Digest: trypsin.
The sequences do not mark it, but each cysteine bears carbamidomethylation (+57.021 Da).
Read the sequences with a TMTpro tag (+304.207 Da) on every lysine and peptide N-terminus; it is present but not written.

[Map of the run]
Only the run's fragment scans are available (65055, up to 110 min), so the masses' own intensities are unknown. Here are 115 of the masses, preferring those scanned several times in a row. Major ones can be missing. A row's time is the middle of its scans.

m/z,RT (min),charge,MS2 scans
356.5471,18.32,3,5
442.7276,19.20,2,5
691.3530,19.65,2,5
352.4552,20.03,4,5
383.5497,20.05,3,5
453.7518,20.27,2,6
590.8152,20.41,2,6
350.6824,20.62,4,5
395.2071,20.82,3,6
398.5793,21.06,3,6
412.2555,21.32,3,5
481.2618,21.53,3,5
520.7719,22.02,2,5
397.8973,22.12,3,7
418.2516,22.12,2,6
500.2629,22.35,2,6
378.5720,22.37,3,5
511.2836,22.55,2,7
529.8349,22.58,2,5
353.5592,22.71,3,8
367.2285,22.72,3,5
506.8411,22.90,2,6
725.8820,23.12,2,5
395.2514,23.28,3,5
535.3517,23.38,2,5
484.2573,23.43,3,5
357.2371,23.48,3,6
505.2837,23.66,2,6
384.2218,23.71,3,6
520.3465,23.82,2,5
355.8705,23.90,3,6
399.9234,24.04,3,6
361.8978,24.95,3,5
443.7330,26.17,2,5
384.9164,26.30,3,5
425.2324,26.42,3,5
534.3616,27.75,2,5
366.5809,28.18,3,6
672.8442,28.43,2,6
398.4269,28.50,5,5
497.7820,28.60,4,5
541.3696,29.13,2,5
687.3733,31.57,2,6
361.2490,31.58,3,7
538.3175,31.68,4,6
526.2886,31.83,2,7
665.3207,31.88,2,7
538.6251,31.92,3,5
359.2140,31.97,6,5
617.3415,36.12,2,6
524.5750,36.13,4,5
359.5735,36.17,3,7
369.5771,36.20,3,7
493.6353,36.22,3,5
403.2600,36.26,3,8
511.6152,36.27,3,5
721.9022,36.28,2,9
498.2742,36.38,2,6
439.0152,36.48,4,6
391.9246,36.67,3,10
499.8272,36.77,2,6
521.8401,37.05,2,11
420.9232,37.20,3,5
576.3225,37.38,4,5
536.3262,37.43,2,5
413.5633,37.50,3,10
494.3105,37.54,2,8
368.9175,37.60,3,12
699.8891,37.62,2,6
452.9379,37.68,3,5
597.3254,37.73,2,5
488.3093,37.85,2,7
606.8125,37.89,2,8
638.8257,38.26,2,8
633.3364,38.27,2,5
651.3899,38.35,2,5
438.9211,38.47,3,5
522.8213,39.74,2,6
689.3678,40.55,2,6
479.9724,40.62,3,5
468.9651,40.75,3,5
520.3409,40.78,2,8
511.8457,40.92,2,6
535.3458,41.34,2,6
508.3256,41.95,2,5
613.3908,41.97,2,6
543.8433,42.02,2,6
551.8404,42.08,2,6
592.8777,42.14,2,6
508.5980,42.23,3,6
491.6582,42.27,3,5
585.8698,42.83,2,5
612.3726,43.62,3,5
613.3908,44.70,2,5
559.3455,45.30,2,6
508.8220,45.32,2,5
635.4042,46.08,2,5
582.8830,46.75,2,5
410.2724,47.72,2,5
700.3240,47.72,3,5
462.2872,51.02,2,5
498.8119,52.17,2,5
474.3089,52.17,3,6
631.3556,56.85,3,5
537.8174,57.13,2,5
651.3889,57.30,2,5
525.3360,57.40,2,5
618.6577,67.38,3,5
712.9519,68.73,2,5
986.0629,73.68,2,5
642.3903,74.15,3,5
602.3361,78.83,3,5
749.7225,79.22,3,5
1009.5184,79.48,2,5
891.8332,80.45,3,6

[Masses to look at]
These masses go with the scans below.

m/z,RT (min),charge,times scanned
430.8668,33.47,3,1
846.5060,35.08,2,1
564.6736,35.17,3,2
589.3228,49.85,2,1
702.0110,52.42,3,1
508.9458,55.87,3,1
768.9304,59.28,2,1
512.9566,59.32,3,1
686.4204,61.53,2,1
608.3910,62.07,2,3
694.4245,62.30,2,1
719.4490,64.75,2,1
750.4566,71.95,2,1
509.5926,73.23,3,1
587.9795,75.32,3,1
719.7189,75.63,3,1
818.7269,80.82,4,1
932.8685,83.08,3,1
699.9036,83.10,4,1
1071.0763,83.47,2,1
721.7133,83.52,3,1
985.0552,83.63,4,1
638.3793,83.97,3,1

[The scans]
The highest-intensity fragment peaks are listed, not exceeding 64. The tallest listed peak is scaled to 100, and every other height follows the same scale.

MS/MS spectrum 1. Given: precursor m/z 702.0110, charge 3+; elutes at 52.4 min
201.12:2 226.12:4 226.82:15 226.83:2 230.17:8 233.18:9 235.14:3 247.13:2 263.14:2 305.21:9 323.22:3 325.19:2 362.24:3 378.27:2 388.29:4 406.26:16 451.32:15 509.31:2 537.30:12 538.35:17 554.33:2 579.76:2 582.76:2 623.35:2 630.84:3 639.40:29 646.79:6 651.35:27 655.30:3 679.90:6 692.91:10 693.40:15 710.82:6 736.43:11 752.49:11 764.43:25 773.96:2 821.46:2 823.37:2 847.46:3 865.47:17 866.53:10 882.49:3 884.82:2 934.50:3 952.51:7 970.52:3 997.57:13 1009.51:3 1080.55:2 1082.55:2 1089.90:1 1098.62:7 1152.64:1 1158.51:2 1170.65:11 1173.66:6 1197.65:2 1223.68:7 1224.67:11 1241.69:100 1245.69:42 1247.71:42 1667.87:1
Matched peaks: nothing assigned
Possible peptides: unknown
Seems to contain ions of: TMNITSK, 2+, precursor 701.91. Ions: 451.32: y1; 537.30: b2; 538.35: y2; 639.40: y3; 651.35: b3; 752.49: y4; 764.43: b4; 865.47: b5; 952.51: b6; 997.57: y6

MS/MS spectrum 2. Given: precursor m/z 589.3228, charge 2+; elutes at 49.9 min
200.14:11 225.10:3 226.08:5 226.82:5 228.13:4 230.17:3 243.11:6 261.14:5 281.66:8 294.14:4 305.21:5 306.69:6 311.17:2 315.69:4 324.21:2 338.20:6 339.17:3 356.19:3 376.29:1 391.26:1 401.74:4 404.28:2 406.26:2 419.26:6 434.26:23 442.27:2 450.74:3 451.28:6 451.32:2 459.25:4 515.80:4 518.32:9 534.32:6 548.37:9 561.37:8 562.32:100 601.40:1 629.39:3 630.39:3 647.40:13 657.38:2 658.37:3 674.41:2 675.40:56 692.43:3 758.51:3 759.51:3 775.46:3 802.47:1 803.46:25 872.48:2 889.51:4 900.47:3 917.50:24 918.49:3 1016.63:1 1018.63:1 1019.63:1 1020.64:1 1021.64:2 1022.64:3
Matched peaks: 261.14: y2 +IE; 434.26: b1 +E; 562.32: b2 +Q; 675.40: b3 +I; 803.46: b4 +Q; 917.50: b5 +N; 657.38: b3-H2O; 658.37: b3-NH3; 900.47: b5-NH3; 406.26: a1; 534.32: a2; 647.40: a3; 775.46: a4; 889.51: a5; 200.14: internal-NI-CO; 228.13: internal-NI; 243.11: internal-QN; 356.19: internal-IQN; 305.21: cleaved tag
Possible peptides: {"EQIQNIE": "high"}

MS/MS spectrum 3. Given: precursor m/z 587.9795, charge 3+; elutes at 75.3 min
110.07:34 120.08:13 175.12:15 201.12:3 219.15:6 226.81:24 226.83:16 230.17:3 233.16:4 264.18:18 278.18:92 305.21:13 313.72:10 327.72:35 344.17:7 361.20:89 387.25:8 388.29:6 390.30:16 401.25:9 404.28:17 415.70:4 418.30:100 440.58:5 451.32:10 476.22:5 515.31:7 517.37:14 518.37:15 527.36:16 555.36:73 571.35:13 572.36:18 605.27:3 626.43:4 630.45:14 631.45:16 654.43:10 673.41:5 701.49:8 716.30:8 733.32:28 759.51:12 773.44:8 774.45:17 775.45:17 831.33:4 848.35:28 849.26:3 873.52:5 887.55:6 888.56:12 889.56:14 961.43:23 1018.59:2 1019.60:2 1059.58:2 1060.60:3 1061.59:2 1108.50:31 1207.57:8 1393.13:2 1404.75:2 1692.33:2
Matched peaks: 175.12: y1 +R; 361.20: y2 +W; 476.22: y3 +D; 605.27: y4 +E; 733.32: y5 +Q; 848.35: y6 +D; 961.43: y7 +L; 1108.50: y8 +F; 1207.57: y9 +V; 418.30: b1 +L; 555.36: b2 +H; 278.18: b2²⁺; 654.43: b3 +V; 327.72: b3²⁺; 401.25: b4²⁺ +F; 515.31: b6²⁺ +LD; 344.17: y2-NH3; 716.30: y5-NH3; 831.33: y6-NH3; 390.30: a1; 527.36: a2; 626.43: a3; 110.07: imm(H); 120.08: imm(F); 305.21: cleaved tag
Possible peptides: {"LHVFLDQEDWR": "very high"}

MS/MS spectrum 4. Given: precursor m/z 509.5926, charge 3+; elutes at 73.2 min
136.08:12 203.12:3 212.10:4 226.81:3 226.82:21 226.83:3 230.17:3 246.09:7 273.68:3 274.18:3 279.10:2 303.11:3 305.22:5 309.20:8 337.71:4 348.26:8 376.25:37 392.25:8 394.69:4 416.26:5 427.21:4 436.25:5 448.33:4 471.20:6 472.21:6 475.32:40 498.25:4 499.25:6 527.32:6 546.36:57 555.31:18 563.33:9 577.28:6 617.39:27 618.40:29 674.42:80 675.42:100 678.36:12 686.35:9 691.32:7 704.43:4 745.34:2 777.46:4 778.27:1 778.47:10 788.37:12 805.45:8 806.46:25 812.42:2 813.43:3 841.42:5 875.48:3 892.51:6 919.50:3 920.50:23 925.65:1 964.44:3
Matched peaks: 416.26: y3 +IQR; 563.33: y4 +F; 678.36: y5 +D; 841.42: y6 +Y; 392.25: b1 +S; 555.31: b2 +Y; 686.35: b3 +M; 964.44: b5 +YD; 527.32: a2; 136.08: imm(Y); 305.22: cleaved tag
Possible peptides: {"SYMYDFIQR": "high"}

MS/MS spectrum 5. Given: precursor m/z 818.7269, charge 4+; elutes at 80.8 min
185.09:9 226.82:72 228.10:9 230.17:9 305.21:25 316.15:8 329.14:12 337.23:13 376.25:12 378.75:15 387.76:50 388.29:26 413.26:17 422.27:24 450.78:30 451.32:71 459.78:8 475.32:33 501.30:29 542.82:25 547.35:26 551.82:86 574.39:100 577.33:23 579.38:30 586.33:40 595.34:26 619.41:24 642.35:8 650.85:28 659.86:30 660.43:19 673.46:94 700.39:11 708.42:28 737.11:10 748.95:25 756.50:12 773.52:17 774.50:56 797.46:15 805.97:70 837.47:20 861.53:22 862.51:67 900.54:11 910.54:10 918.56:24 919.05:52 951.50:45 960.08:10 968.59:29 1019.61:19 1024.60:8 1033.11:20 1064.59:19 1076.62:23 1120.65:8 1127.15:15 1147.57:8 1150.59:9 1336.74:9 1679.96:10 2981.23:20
Matched peaks: 451.32: y1 +K; 579.38: y2 +Q; 708.42: y3 +E; 837.47: y4 +E; 951.50: y5 +N; 1064.59: y6 +L; 748.95: y7²⁺ +K; 805.97: y8²⁺ +N; 862.51: y9²⁺ +L; 919.05: y10²⁺ +L; 968.59: y11²⁺ +V; 1033.11: y12²⁺ +E; 1076.62: y13²⁺ +S; 1127.15: y14²⁺ +T; 376.25: b1 +A; 475.32: b2 +V; 574.39: b3 +V; 673.46: b4 +V; 774.50: b5 +T; 861.53: b6 +S; 918.56: b7 +G; 1019.61: b8 +T; 1120.65: b9 +T; 797.46: y8-NH3²⁺; 910.54: y10-NH3²⁺; 960.08: y11-NH3²⁺; 1024.60: y12-NH3²⁺; 756.50: b5-H2O; 900.54: b7-H2O; 316.15: internal-SEV; 547.35: internal-NK; 660.43: internal-LNK; 773.52: internal-LLNK; 305.21: cleaved tag
Possible peptides: {"AVVVTSGTTSEVLLNKLNEEQK": "very high"}

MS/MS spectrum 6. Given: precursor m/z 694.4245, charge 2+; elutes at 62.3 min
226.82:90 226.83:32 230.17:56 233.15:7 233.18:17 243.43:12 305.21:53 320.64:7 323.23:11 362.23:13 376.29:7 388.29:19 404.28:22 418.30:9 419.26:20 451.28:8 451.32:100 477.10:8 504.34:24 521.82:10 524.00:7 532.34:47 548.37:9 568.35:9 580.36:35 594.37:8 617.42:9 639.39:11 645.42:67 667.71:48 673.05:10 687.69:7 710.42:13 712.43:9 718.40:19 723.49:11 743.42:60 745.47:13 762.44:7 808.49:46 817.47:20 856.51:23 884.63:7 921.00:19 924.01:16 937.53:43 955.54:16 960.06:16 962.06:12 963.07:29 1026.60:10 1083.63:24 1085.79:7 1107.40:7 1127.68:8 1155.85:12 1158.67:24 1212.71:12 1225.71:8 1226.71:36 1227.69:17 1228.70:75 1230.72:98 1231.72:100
Matched peaks: 451.32: y1 +K; 580.36: y2 +E; 743.42: y3 +Y; 856.51: y4 +L; 1026.60: y6 +GL; 362.23: b1 +G; 419.26: b2 +G; 532.34: b3 +L; 645.42: b4 +L; 808.49: b5 +Y; 937.53: b6 +E; 504.34: a3; 305.21: cleaved tag
Possible peptides: {"GGLLYEK": "very high"}

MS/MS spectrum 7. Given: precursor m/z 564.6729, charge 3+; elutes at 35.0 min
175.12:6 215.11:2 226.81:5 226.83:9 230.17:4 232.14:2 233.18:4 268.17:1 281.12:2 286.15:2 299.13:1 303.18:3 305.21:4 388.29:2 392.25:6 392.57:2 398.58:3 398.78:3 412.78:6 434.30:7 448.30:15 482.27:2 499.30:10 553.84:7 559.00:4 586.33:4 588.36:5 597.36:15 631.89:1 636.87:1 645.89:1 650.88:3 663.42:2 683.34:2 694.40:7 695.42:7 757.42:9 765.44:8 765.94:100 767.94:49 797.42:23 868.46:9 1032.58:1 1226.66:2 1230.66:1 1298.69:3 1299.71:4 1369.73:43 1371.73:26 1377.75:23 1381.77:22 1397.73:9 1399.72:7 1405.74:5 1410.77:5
Matched peaks: 175.12: y1 +R; 232.14: y2 +G; 303.18: y3 +A; 499.30: y5 +PV; 586.33: y6 +S; 797.42: y8 +PN; 868.46: y9 +A; 650.88: y10²⁺ +K; 392.25: b1 +S; 412.78: b2²⁺ +K; 448.30: b3²⁺ +A; 553.84: b5²⁺ +PN; 597.36: b6²⁺ +S; 645.89: b7²⁺ +P; 695.42: b8²⁺ +V; 215.11: y2-NH3; 286.15: y3-NH3; 482.27: y5-NH3; 683.34: y7-NH3; 588.36: b6-H2O²⁺; 636.87: b7-H2O²⁺; 559.00: parent-NH3³⁺; 268.17: internal-PVA; 281.12: internal-PNS-H2O; 299.13: internal-PNS; 305.21: cleaved tag
Possible peptides: {"SKAPNSPVAGR": "very high"}

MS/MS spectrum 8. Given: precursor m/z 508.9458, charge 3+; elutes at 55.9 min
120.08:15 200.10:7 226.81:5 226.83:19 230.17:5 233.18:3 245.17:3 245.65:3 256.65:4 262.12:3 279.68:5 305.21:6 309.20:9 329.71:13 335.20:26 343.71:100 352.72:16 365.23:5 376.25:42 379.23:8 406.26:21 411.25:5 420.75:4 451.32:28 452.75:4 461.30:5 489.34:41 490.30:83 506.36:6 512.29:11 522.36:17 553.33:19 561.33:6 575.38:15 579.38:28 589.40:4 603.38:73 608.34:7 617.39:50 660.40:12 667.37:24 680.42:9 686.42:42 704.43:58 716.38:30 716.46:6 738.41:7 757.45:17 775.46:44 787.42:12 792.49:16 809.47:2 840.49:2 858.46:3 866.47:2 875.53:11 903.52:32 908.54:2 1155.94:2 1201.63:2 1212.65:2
Matched peaks: 411.25: y3 +HVR; 512.29: y4 +T; 256.65: y4²⁺; 716.38: y6 +GF; 787.42: y7 +A; 858.46: y8 +A; 406.26: b1 +T; 553.33: b2 +F; 667.37: b3 +N; 738.41: b4 +A; 866.47: b6 +AG; 120.08: imm(F); 305.21: cleaved tag
Possible peptides: {"TFNAAGFTHVR": "high"}

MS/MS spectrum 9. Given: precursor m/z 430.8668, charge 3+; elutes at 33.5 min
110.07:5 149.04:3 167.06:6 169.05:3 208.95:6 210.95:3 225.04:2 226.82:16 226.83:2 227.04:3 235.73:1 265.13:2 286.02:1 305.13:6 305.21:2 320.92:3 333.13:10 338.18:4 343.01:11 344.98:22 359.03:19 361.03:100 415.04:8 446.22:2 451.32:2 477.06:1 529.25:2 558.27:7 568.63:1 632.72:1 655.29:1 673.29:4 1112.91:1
Matched peaks: nothing assigned
Possible peptides: not identified

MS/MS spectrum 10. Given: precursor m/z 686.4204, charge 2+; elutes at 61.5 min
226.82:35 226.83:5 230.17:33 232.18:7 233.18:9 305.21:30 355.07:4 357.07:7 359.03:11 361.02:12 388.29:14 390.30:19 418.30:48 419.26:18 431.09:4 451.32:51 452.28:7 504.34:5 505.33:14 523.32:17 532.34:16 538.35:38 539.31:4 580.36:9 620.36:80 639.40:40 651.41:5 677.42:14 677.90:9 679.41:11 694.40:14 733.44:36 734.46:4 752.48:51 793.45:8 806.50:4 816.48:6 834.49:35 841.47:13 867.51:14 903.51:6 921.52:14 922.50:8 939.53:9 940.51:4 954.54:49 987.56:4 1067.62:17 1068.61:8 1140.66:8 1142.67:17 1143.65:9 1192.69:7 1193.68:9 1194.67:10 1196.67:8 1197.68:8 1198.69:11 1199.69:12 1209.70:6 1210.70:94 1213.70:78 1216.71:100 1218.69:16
Matched peaks: 451.32: y1 +K; 538.35: y2 +S; 639.40: y3 +T; 752.48: y4 +L; 867.51: y5 +D; 954.54: y6 +S; 418.30: b1 +L; 505.33: b2 +S; 620.36: b3 +D; 733.44: b4 +L; 834.49: b5 +T; 921.52: b6 +S; 816.48: b5-H2O; 903.51: b6-H2O; 390.30: a1; 677.42: parent-H2O²⁺; 677.90: parent-NH3²⁺; 305.21: cleaved tag
Possible peptides: {"LSDLTSK": "very high"}

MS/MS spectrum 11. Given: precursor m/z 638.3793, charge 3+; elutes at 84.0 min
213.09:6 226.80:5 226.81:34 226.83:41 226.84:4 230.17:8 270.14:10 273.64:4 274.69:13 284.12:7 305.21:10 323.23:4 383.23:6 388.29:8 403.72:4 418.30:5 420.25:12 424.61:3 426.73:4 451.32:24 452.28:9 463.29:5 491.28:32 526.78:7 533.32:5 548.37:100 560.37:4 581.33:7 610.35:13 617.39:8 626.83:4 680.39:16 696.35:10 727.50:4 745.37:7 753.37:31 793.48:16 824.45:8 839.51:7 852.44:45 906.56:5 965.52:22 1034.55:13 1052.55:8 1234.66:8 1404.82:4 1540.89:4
Matched peaks: 451.32: y1 +K; 548.37: y2 +P; 274.69: y2²⁺; 452.28: b1 +F; 581.33: b2 +E; 696.35: b3 +N[Deamidated]; 753.37: b4 +G; 852.44: b5 +V; 965.52: b6 +L; 1052.55: b7 +S; 1034.55: b7-H2O; 1234.66: b9-H2O; 824.45: a5; 305.21: cleaved tag
Possible peptides: {"FEN[Deamidated]GVLSVTIPK": "very high"}

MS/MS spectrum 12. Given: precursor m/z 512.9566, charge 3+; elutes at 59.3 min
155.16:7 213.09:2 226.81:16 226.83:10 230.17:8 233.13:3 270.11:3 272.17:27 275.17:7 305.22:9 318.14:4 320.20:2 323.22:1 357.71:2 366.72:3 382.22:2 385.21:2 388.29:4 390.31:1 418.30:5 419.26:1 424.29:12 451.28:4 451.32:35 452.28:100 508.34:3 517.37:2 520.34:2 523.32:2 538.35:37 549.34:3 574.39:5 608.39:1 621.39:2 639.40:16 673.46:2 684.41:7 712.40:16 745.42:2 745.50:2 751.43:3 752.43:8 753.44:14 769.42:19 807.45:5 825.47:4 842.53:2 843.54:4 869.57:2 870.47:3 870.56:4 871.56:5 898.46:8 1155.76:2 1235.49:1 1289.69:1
Matched peaks: 451.32: y1 +K; 538.35: y2 +S; 639.40: y3 +T; 320.20: y3²⁺; 825.47: y5 +GE; 452.28: b1 +F; 549.34: b2 +P; 712.40: b3 +Y; 769.42: b4 +G; 898.46: b5 +E; 520.34: y2-H2O; 621.39: y3-H2O; 807.45: y5-H2O; 424.29: a1; 684.41: a3; 870.47: a5; 318.14: internal-PYG; 305.22: cleaved tag
Possible peptides: {"FPYGETSK": "very high"}

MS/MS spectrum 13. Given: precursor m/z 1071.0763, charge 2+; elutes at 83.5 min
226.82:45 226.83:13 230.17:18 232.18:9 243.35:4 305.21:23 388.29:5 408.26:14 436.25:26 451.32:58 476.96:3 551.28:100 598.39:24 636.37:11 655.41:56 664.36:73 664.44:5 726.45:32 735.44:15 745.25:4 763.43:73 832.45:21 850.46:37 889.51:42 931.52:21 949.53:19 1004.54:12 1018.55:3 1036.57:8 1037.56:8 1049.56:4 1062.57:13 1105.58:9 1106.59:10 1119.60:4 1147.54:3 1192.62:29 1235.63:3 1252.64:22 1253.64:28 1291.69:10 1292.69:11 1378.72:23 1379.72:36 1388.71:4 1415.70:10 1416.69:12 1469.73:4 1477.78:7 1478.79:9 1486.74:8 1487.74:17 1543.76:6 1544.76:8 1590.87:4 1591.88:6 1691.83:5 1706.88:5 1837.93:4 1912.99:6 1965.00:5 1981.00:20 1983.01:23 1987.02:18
Matched peaks: 451.32: y1 +K; 598.39: y2 +F; 655.41: y3 +G; 726.45: y4 +A; 889.51: y5 +Y; 1004.54: y6 +D; 1105.58: y7 +T; 1192.62: y8 +S; 1291.69: y9 +V; 1378.72: y10 +S; 1477.78: y11 +V; 1590.87: y12 +L; 436.25: b1 +M; 551.28: b2 +D; 664.36: b3 +L; 763.43: b4 +V; 850.46: b5 +S; 949.53: b6 +V; 1036.57: b7 +S; 1252.64: b9 +TD; 1415.70: b10 +Y; 1486.74: b11 +A; 1543.76: b12 +G; 832.45: b5-H2O; 931.52: b6-H2O; 1018.55: b7-H2O; 1119.60: b8-H2O; 408.26: a1; 636.37: a3; 735.44: a4; 1062.57: parent-NH3²⁺; 305.21: cleaved tag; 1106.59: y7 13C; 1253.64: b9 13C; 1292.69: y9 13C; 1379.72: y10 13C; 1416.69: b10 13C; 1478.79: y11 13C; 1544.76: b12 13C; 1591.88: y12 13C
Possible peptides: {"MDLVSVSTDYAGFK": "very high"}

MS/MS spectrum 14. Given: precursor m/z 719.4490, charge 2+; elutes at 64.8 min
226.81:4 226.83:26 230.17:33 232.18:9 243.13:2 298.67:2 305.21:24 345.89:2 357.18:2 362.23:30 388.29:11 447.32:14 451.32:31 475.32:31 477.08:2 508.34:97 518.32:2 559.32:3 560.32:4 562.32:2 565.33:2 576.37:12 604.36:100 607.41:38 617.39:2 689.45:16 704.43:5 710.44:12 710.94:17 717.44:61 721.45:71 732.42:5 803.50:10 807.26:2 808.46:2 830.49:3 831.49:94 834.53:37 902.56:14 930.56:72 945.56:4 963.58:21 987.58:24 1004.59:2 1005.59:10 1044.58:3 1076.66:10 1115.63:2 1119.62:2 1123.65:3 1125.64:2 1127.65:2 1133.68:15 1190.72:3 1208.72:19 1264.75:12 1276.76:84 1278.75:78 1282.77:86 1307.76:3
Matched peaks: 451.32: y1 +K; 508.34: y2 +G; 607.41: y3 +V; 721.45: y4 +N; 834.53: y5 +I; 963.58: y6 +E; 1076.66: y7 +L; 362.23: b1 +G; 475.32: b2 +L; 604.36: b3 +E; 717.44: b4 +I; 831.49: b5 +N; 930.56: b6 +V; 987.58: b7 +G; 704.43: y4-NH3; 945.56: y6-H2O; 447.32: a2; 576.37: a3; 689.45: a4; 803.50: a5; 902.56: a6; 710.44: parent-H2O²⁺; 710.94: parent-NH3²⁺; 243.13: internal-LE; 305.21: cleaved tag
Possible peptides: {"GLEINVGK": "very high"}

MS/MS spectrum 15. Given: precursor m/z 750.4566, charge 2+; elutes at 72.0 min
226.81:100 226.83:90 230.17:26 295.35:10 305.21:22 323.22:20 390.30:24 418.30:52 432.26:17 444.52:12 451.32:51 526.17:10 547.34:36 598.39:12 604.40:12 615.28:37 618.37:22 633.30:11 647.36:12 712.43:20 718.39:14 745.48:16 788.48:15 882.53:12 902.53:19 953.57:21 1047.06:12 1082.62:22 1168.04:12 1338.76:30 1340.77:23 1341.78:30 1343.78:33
Matched peaks: 451.32: y1 +K; 598.39: y2 +F; 712.43: y3 +N; 882.53: y5 +GL; 953.57: y6 +A; 1082.62: y7 +E; 418.30: b1 +I; 547.34: b2 +E; 618.37: b3 +A; 788.48: b5 +GL; 902.53: b6 +N; 390.30: a1; 305.21: cleaved tag
Possible peptides: {"IEAGLNFK": "very high"}

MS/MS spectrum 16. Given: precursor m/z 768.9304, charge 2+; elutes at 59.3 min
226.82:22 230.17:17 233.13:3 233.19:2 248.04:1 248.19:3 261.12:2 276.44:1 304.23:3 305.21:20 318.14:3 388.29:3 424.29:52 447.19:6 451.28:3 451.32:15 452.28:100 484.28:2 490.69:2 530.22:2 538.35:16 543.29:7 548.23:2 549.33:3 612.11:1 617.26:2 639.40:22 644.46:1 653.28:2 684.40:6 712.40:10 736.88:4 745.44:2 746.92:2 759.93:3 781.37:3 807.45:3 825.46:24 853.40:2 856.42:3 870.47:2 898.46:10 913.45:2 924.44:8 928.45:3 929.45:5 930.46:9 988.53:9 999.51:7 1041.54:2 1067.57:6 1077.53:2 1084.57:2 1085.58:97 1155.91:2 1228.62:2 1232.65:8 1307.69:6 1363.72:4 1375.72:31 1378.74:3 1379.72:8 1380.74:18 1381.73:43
The same neutral mass as scan 12, at another charge and at about the same time. Shared peaks include scan 12's b1, b2, b3, b5, y1, y2, y3 and y5.
Matched peaks: 451.32: y1 +K; 538.35: y2 +S; 639.40: y3 +T; 825.46: y5 +GE; 988.53: y6 +Y; 1085.58: y7 +P; 543.29: y7²⁺; 452.28: b1 +F; 549.33: b2 +P; 712.40: b3 +Y; 898.46: b5 +GE; 999.51: b6 +T; 807.45: y5-H2O; 1067.57: y7-H2O; 424.29: a1; 684.40: a3; 870.47: a5; 759.93: parent-H2O²⁺; 233.13: internal-PY-CO; 261.12: internal-PY; 318.14: internal-PYG; 447.19: internal-PYGE; 548.23: internal-PYGET; 305.21: cleaved tag
Possible peptides: {"FPYGETSK": "very high"}

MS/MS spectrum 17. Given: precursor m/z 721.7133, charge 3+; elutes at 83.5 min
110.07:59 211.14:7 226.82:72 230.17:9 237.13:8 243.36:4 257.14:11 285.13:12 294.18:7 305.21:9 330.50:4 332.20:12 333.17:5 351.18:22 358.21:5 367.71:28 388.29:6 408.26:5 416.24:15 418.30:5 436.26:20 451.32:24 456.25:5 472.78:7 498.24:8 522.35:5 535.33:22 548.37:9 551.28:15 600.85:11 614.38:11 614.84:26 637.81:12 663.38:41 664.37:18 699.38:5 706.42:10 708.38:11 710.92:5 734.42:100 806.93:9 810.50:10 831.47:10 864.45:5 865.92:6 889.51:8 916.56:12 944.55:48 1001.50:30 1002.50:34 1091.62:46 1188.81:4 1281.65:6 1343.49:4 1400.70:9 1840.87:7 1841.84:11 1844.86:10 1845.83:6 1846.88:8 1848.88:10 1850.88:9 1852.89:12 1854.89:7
Matched peaks: 451.32: y1 +K; 889.51: y5; 1400.70: y10; 806.93: y12²⁺ +LV; 864.45: y13²⁺ +D; 436.26: b1 +M; 551.28: b2 +D; 664.37: b3 +L; 408.26: a1; 305.21: cleaved tag
Possible peptides: {"MDLVSVSTDYAGFK with a sodium ion in place of a proton (+21.982 Da); the site is not settled": "low"}

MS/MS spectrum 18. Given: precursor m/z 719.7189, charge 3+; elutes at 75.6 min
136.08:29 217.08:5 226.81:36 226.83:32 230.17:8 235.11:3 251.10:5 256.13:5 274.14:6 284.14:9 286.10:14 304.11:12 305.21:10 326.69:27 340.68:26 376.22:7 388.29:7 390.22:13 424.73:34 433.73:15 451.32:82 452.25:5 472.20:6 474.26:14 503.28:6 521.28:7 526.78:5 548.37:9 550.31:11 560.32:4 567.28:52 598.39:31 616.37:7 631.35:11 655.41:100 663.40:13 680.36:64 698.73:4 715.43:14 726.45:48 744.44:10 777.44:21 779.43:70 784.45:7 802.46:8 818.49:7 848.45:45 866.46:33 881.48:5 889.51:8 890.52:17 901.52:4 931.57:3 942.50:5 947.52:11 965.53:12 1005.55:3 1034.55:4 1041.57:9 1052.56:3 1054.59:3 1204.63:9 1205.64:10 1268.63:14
Against scan 13, the neutral mass is about 16.00 Da heavier. Recurring here: scan 13's y1, y2, y3, y4 and y5. Shifted by that mass: that scan's b1 to 452.25, b2 to 567.28, b3 to 680.36, b4 to 779.43, b5 to 866.46.
Matched peaks: 451.32: y1 +K; 598.39: y2 +F; 655.41: y3 +G; 726.45: y4 +A; 889.51: y5 +Y; 452.25: b1 +M[Oxidation]; 567.28: b2 +D; 680.36: b3 +L; 779.43: b4 +V; 866.46: b5 +S; 965.53: b6 +V; 1052.56: b7 +S; 1268.63: b9 +TD; 503.28: b2-CH4SO; 616.37: b3-CH4SO; 715.43: b4-CH4SO; 802.46: b5-CH4SO; 848.45: b5-H2O; 947.52: b6-H2O; 1034.55: b7-H2O; 1204.63: b9-CH4SO; 217.08: internal-TD; 235.11: internal-YA; 256.13: internal-SVS-H2O; 274.14: internal-SVS; 286.10: internal-STD-H2O; 304.11: internal-STD; 136.08: imm(Y); 305.21: cleaved tag; 1205.64: b9-CH4SO 13C
Possible peptides: {"M[Oxidation]DLVSVSTDYAGFK": "very high"}

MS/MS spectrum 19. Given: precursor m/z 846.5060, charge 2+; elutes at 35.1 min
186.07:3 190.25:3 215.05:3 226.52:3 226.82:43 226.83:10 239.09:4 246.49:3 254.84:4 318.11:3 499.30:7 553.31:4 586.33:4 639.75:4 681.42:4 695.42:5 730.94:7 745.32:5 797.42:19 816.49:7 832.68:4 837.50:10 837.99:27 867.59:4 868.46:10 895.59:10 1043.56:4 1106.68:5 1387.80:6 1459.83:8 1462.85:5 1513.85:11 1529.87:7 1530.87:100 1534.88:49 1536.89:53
The same neutral mass as scan 7, in a different charge state and at about the same time. The peaks in common include scan 7's b8²⁺, y5, y6, y8 and y9.
Matched peaks: 499.30: y5; 586.33: y6 +S; 797.42: y8 +PN; 868.46: y9 +A; 895.59: b3 +SKA; 1106.68: b5 +PN; 695.42: b8²⁺ +SPV; 730.94: b9²⁺ +A; 867.59: a3; 837.50: parent-H2O²⁺; 837.99: parent-NH3²⁺
Possible peptides: {"SKAPNSPVAGR": "very high"}

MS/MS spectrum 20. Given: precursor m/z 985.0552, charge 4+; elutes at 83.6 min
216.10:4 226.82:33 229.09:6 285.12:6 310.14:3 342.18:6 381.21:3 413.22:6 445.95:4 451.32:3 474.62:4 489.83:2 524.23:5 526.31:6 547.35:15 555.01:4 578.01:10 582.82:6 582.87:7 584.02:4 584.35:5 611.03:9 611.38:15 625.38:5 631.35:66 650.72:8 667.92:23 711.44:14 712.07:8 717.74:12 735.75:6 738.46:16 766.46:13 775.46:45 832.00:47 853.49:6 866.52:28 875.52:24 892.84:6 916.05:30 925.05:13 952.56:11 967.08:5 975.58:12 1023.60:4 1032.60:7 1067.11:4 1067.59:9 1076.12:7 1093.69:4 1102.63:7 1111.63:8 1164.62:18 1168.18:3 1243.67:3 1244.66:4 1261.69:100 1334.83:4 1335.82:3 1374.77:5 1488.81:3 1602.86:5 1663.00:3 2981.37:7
Matched peaks: 413.22: y3 +THR; 526.31: y4 +I; 625.38: y5 +V; 738.46: y6 +L; 853.49: y7 +D; 952.56: y8 +V; 1067.59: y9 +D; 1164.62: y10 +P; 582.82: y10²⁺; 1261.69: y11 +P; 631.35: y11²⁺; 1374.77: y12 +L; 1488.81: y13 +N; 1602.86: y14 +N; 489.83: b3²⁺ +KIQ; 1093.69: b4 +D; 547.35: b4²⁺; 582.87: b5²⁺ +A; 611.38: b6²⁺ +G; 1334.83: b7 +L; 667.92: b7²⁺; 711.44: b8²⁺ +S; 775.46: b9²⁺ +Q; 1663.00: b10 +I; 832.00: b10²⁺; 875.52: b11²⁺ +S; 925.05: b12²⁺ +V; 975.58: b13²⁺ +T; 1032.60: b14²⁺ +N; 1076.12: b15²⁺ +S; 1111.63: b16²⁺ +A; 1168.18: b17²⁺ +I; 1243.67: y11-H2O; 1244.66: y11-NH3; 766.46: b9-H2O²⁺; 866.52: b11-H2O²⁺; 916.05: b12-H2O²⁺; 1023.60: b14-H2O²⁺; 1067.11: b15-H2O²⁺; 1102.63: b16-H2O²⁺; 216.10: internal-SQ; 229.09: internal-NN; 310.14: internal-PPD; 342.18: internal-INN; 524.23: internal-PPDVD
Possible peptides: {"KIQDAGLSQISVTNSAINNLPPDVDLVITHR": "very high"}

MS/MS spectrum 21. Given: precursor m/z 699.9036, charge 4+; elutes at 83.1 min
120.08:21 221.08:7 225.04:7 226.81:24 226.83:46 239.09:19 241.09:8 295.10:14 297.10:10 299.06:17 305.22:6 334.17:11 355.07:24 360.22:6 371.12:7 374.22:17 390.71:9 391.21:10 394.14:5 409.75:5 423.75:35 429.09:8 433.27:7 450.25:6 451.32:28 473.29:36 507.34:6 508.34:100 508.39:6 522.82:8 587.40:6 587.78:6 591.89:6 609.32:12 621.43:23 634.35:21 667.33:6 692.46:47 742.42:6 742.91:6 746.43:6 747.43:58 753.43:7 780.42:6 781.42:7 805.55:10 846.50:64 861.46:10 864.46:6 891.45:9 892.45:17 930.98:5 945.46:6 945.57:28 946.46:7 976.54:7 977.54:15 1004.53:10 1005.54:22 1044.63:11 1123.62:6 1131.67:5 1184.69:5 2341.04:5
Matched peaks: 451.32: y1 +K; 508.34: y2 +G; 621.43: y3 +L; 692.46: y4 +A; 805.55: y5 +I; 433.27: b1 +Q; 634.35: b4 +GSG; 747.43: b5 +L; 846.50: b6 +V; 945.57: b7 +V; 1044.63: b8 +V; 1131.67: b9 +S; 1184.69: b10-H2O; 305.22: cleaved tag
Possible peptides: {"QGSGLVVVSATSGTTNDLIALGK": "very high"}

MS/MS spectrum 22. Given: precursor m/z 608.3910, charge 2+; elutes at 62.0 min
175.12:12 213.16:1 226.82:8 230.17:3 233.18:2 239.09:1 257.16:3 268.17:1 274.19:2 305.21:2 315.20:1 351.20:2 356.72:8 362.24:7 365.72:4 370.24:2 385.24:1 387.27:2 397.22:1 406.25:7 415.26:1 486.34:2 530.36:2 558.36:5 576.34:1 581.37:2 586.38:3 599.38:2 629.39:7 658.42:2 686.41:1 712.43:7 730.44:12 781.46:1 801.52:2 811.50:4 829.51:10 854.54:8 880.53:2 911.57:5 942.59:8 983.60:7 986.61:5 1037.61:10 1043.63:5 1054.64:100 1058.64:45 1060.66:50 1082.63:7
Matched peaks: 175.12: y1 +R; 274.19: y2 +V; 387.27: y3 +L; 486.34: y4 +V; 658.42: y6 +AT; 854.54: y8 +PV; 362.24: b1 +G; 558.36: b3 +PV; 629.39: b4 +A; 730.44: b5 +T; 829.51: b6 +V; 942.59: b7 +L; 257.16: y2-NH3; 370.24: y3-NH3; 712.43: b5-H2O; 811.50: b6-H2O; 530.36: a3; 801.52: a6; 599.38: parent-H2O²⁺; 268.17: internal-PVA; 385.24: internal-ATVL; 581.37: internal-PVATVL; 305.21: cleaved tag
Possible peptides: {"GPVATVLVR": "very high"}

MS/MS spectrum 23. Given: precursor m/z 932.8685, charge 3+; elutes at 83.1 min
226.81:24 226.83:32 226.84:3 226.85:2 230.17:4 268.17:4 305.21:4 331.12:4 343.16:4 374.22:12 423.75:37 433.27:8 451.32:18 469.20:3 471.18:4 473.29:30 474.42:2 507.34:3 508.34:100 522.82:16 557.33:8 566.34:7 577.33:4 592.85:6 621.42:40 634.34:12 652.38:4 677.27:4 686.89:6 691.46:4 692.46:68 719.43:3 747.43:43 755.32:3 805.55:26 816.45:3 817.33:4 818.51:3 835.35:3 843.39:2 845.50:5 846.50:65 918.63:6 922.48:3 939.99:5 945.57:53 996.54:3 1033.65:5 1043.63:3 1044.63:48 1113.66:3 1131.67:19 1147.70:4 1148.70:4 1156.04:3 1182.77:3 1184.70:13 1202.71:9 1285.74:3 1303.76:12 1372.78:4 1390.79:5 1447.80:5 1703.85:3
Same neutral mass as scan 21, at another charge and at about the same time. Shared peaks include scan 21's b7, b8, b9, y1, y2, y3, y4 and y5.
Matched peaks: 451.32: y1 +K; 508.34: y2 +G; 621.42: y3 +L; 692.46: y4 +A; 805.55: y5 +I; 918.63: y6 +L; 1033.65: y7 +D; 1147.70: y8 +N; 433.27: b1 +Q; 577.33: b3 +GS; 634.34: b4 +G; 747.43: b5 +L; 846.50: b6 +V; 945.57: b7 +V; 1044.63: b8 +V; 1131.67: b9 +S; 1202.71: b10 +A; 1303.76: b11 +T; 1390.79: b12 +S; 1447.80: b13 +G; 1113.66: b9-H2O; 1184.70: b10-H2O; 1285.74: b11-H2O; 1372.78: b12-H2O; 719.43: a5; 331.12: internal-TND; 343.16: internal-NDL; 305.21: cleaved tag; 1148.70: y8 13C
Possible peptides: {"QGSGLVVVSATSGTTNDLIALGK": "very high"}

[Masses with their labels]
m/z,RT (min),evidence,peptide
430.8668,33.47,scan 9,unknown
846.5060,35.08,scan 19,SKAPNSPVAGR
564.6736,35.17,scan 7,SKAPNSPVAGR
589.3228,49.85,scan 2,EQIQNIE
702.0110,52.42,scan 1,unknown
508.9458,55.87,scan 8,TFNAAGFTHVR
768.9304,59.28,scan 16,FPYGETSK
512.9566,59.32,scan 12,FPYGETSK
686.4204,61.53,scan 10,LSDLTSK
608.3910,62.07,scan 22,GPVATVLVR
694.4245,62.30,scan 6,GGLLYEK
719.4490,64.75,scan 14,GLEINVGK
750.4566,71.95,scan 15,IEAGLNFK
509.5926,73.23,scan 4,SYMYDFIQR
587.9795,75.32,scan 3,LHVFLDQEDWR
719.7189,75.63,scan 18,M[Oxidation]DLVSVSTDYAGFK
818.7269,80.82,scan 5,AVVVTSGTTSEVLLNKLNEEQK
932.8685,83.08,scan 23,QGSGLVVVSATSGTTNDLIALGK
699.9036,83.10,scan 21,QGSGLVVVSATSGTTNDLIALGK
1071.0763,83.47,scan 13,MDLVSVSTDYAGFK
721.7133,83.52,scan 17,MDLVSVSTDYAGFK with a sodium ion in place of a proton (+21.982 Da) (unlocalised) (only a guess)
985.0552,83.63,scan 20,KIQDAGLSQISVTNSAINNLPPDVDLVITHR
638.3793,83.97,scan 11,FEN[Deamidated]GVLSVTIPK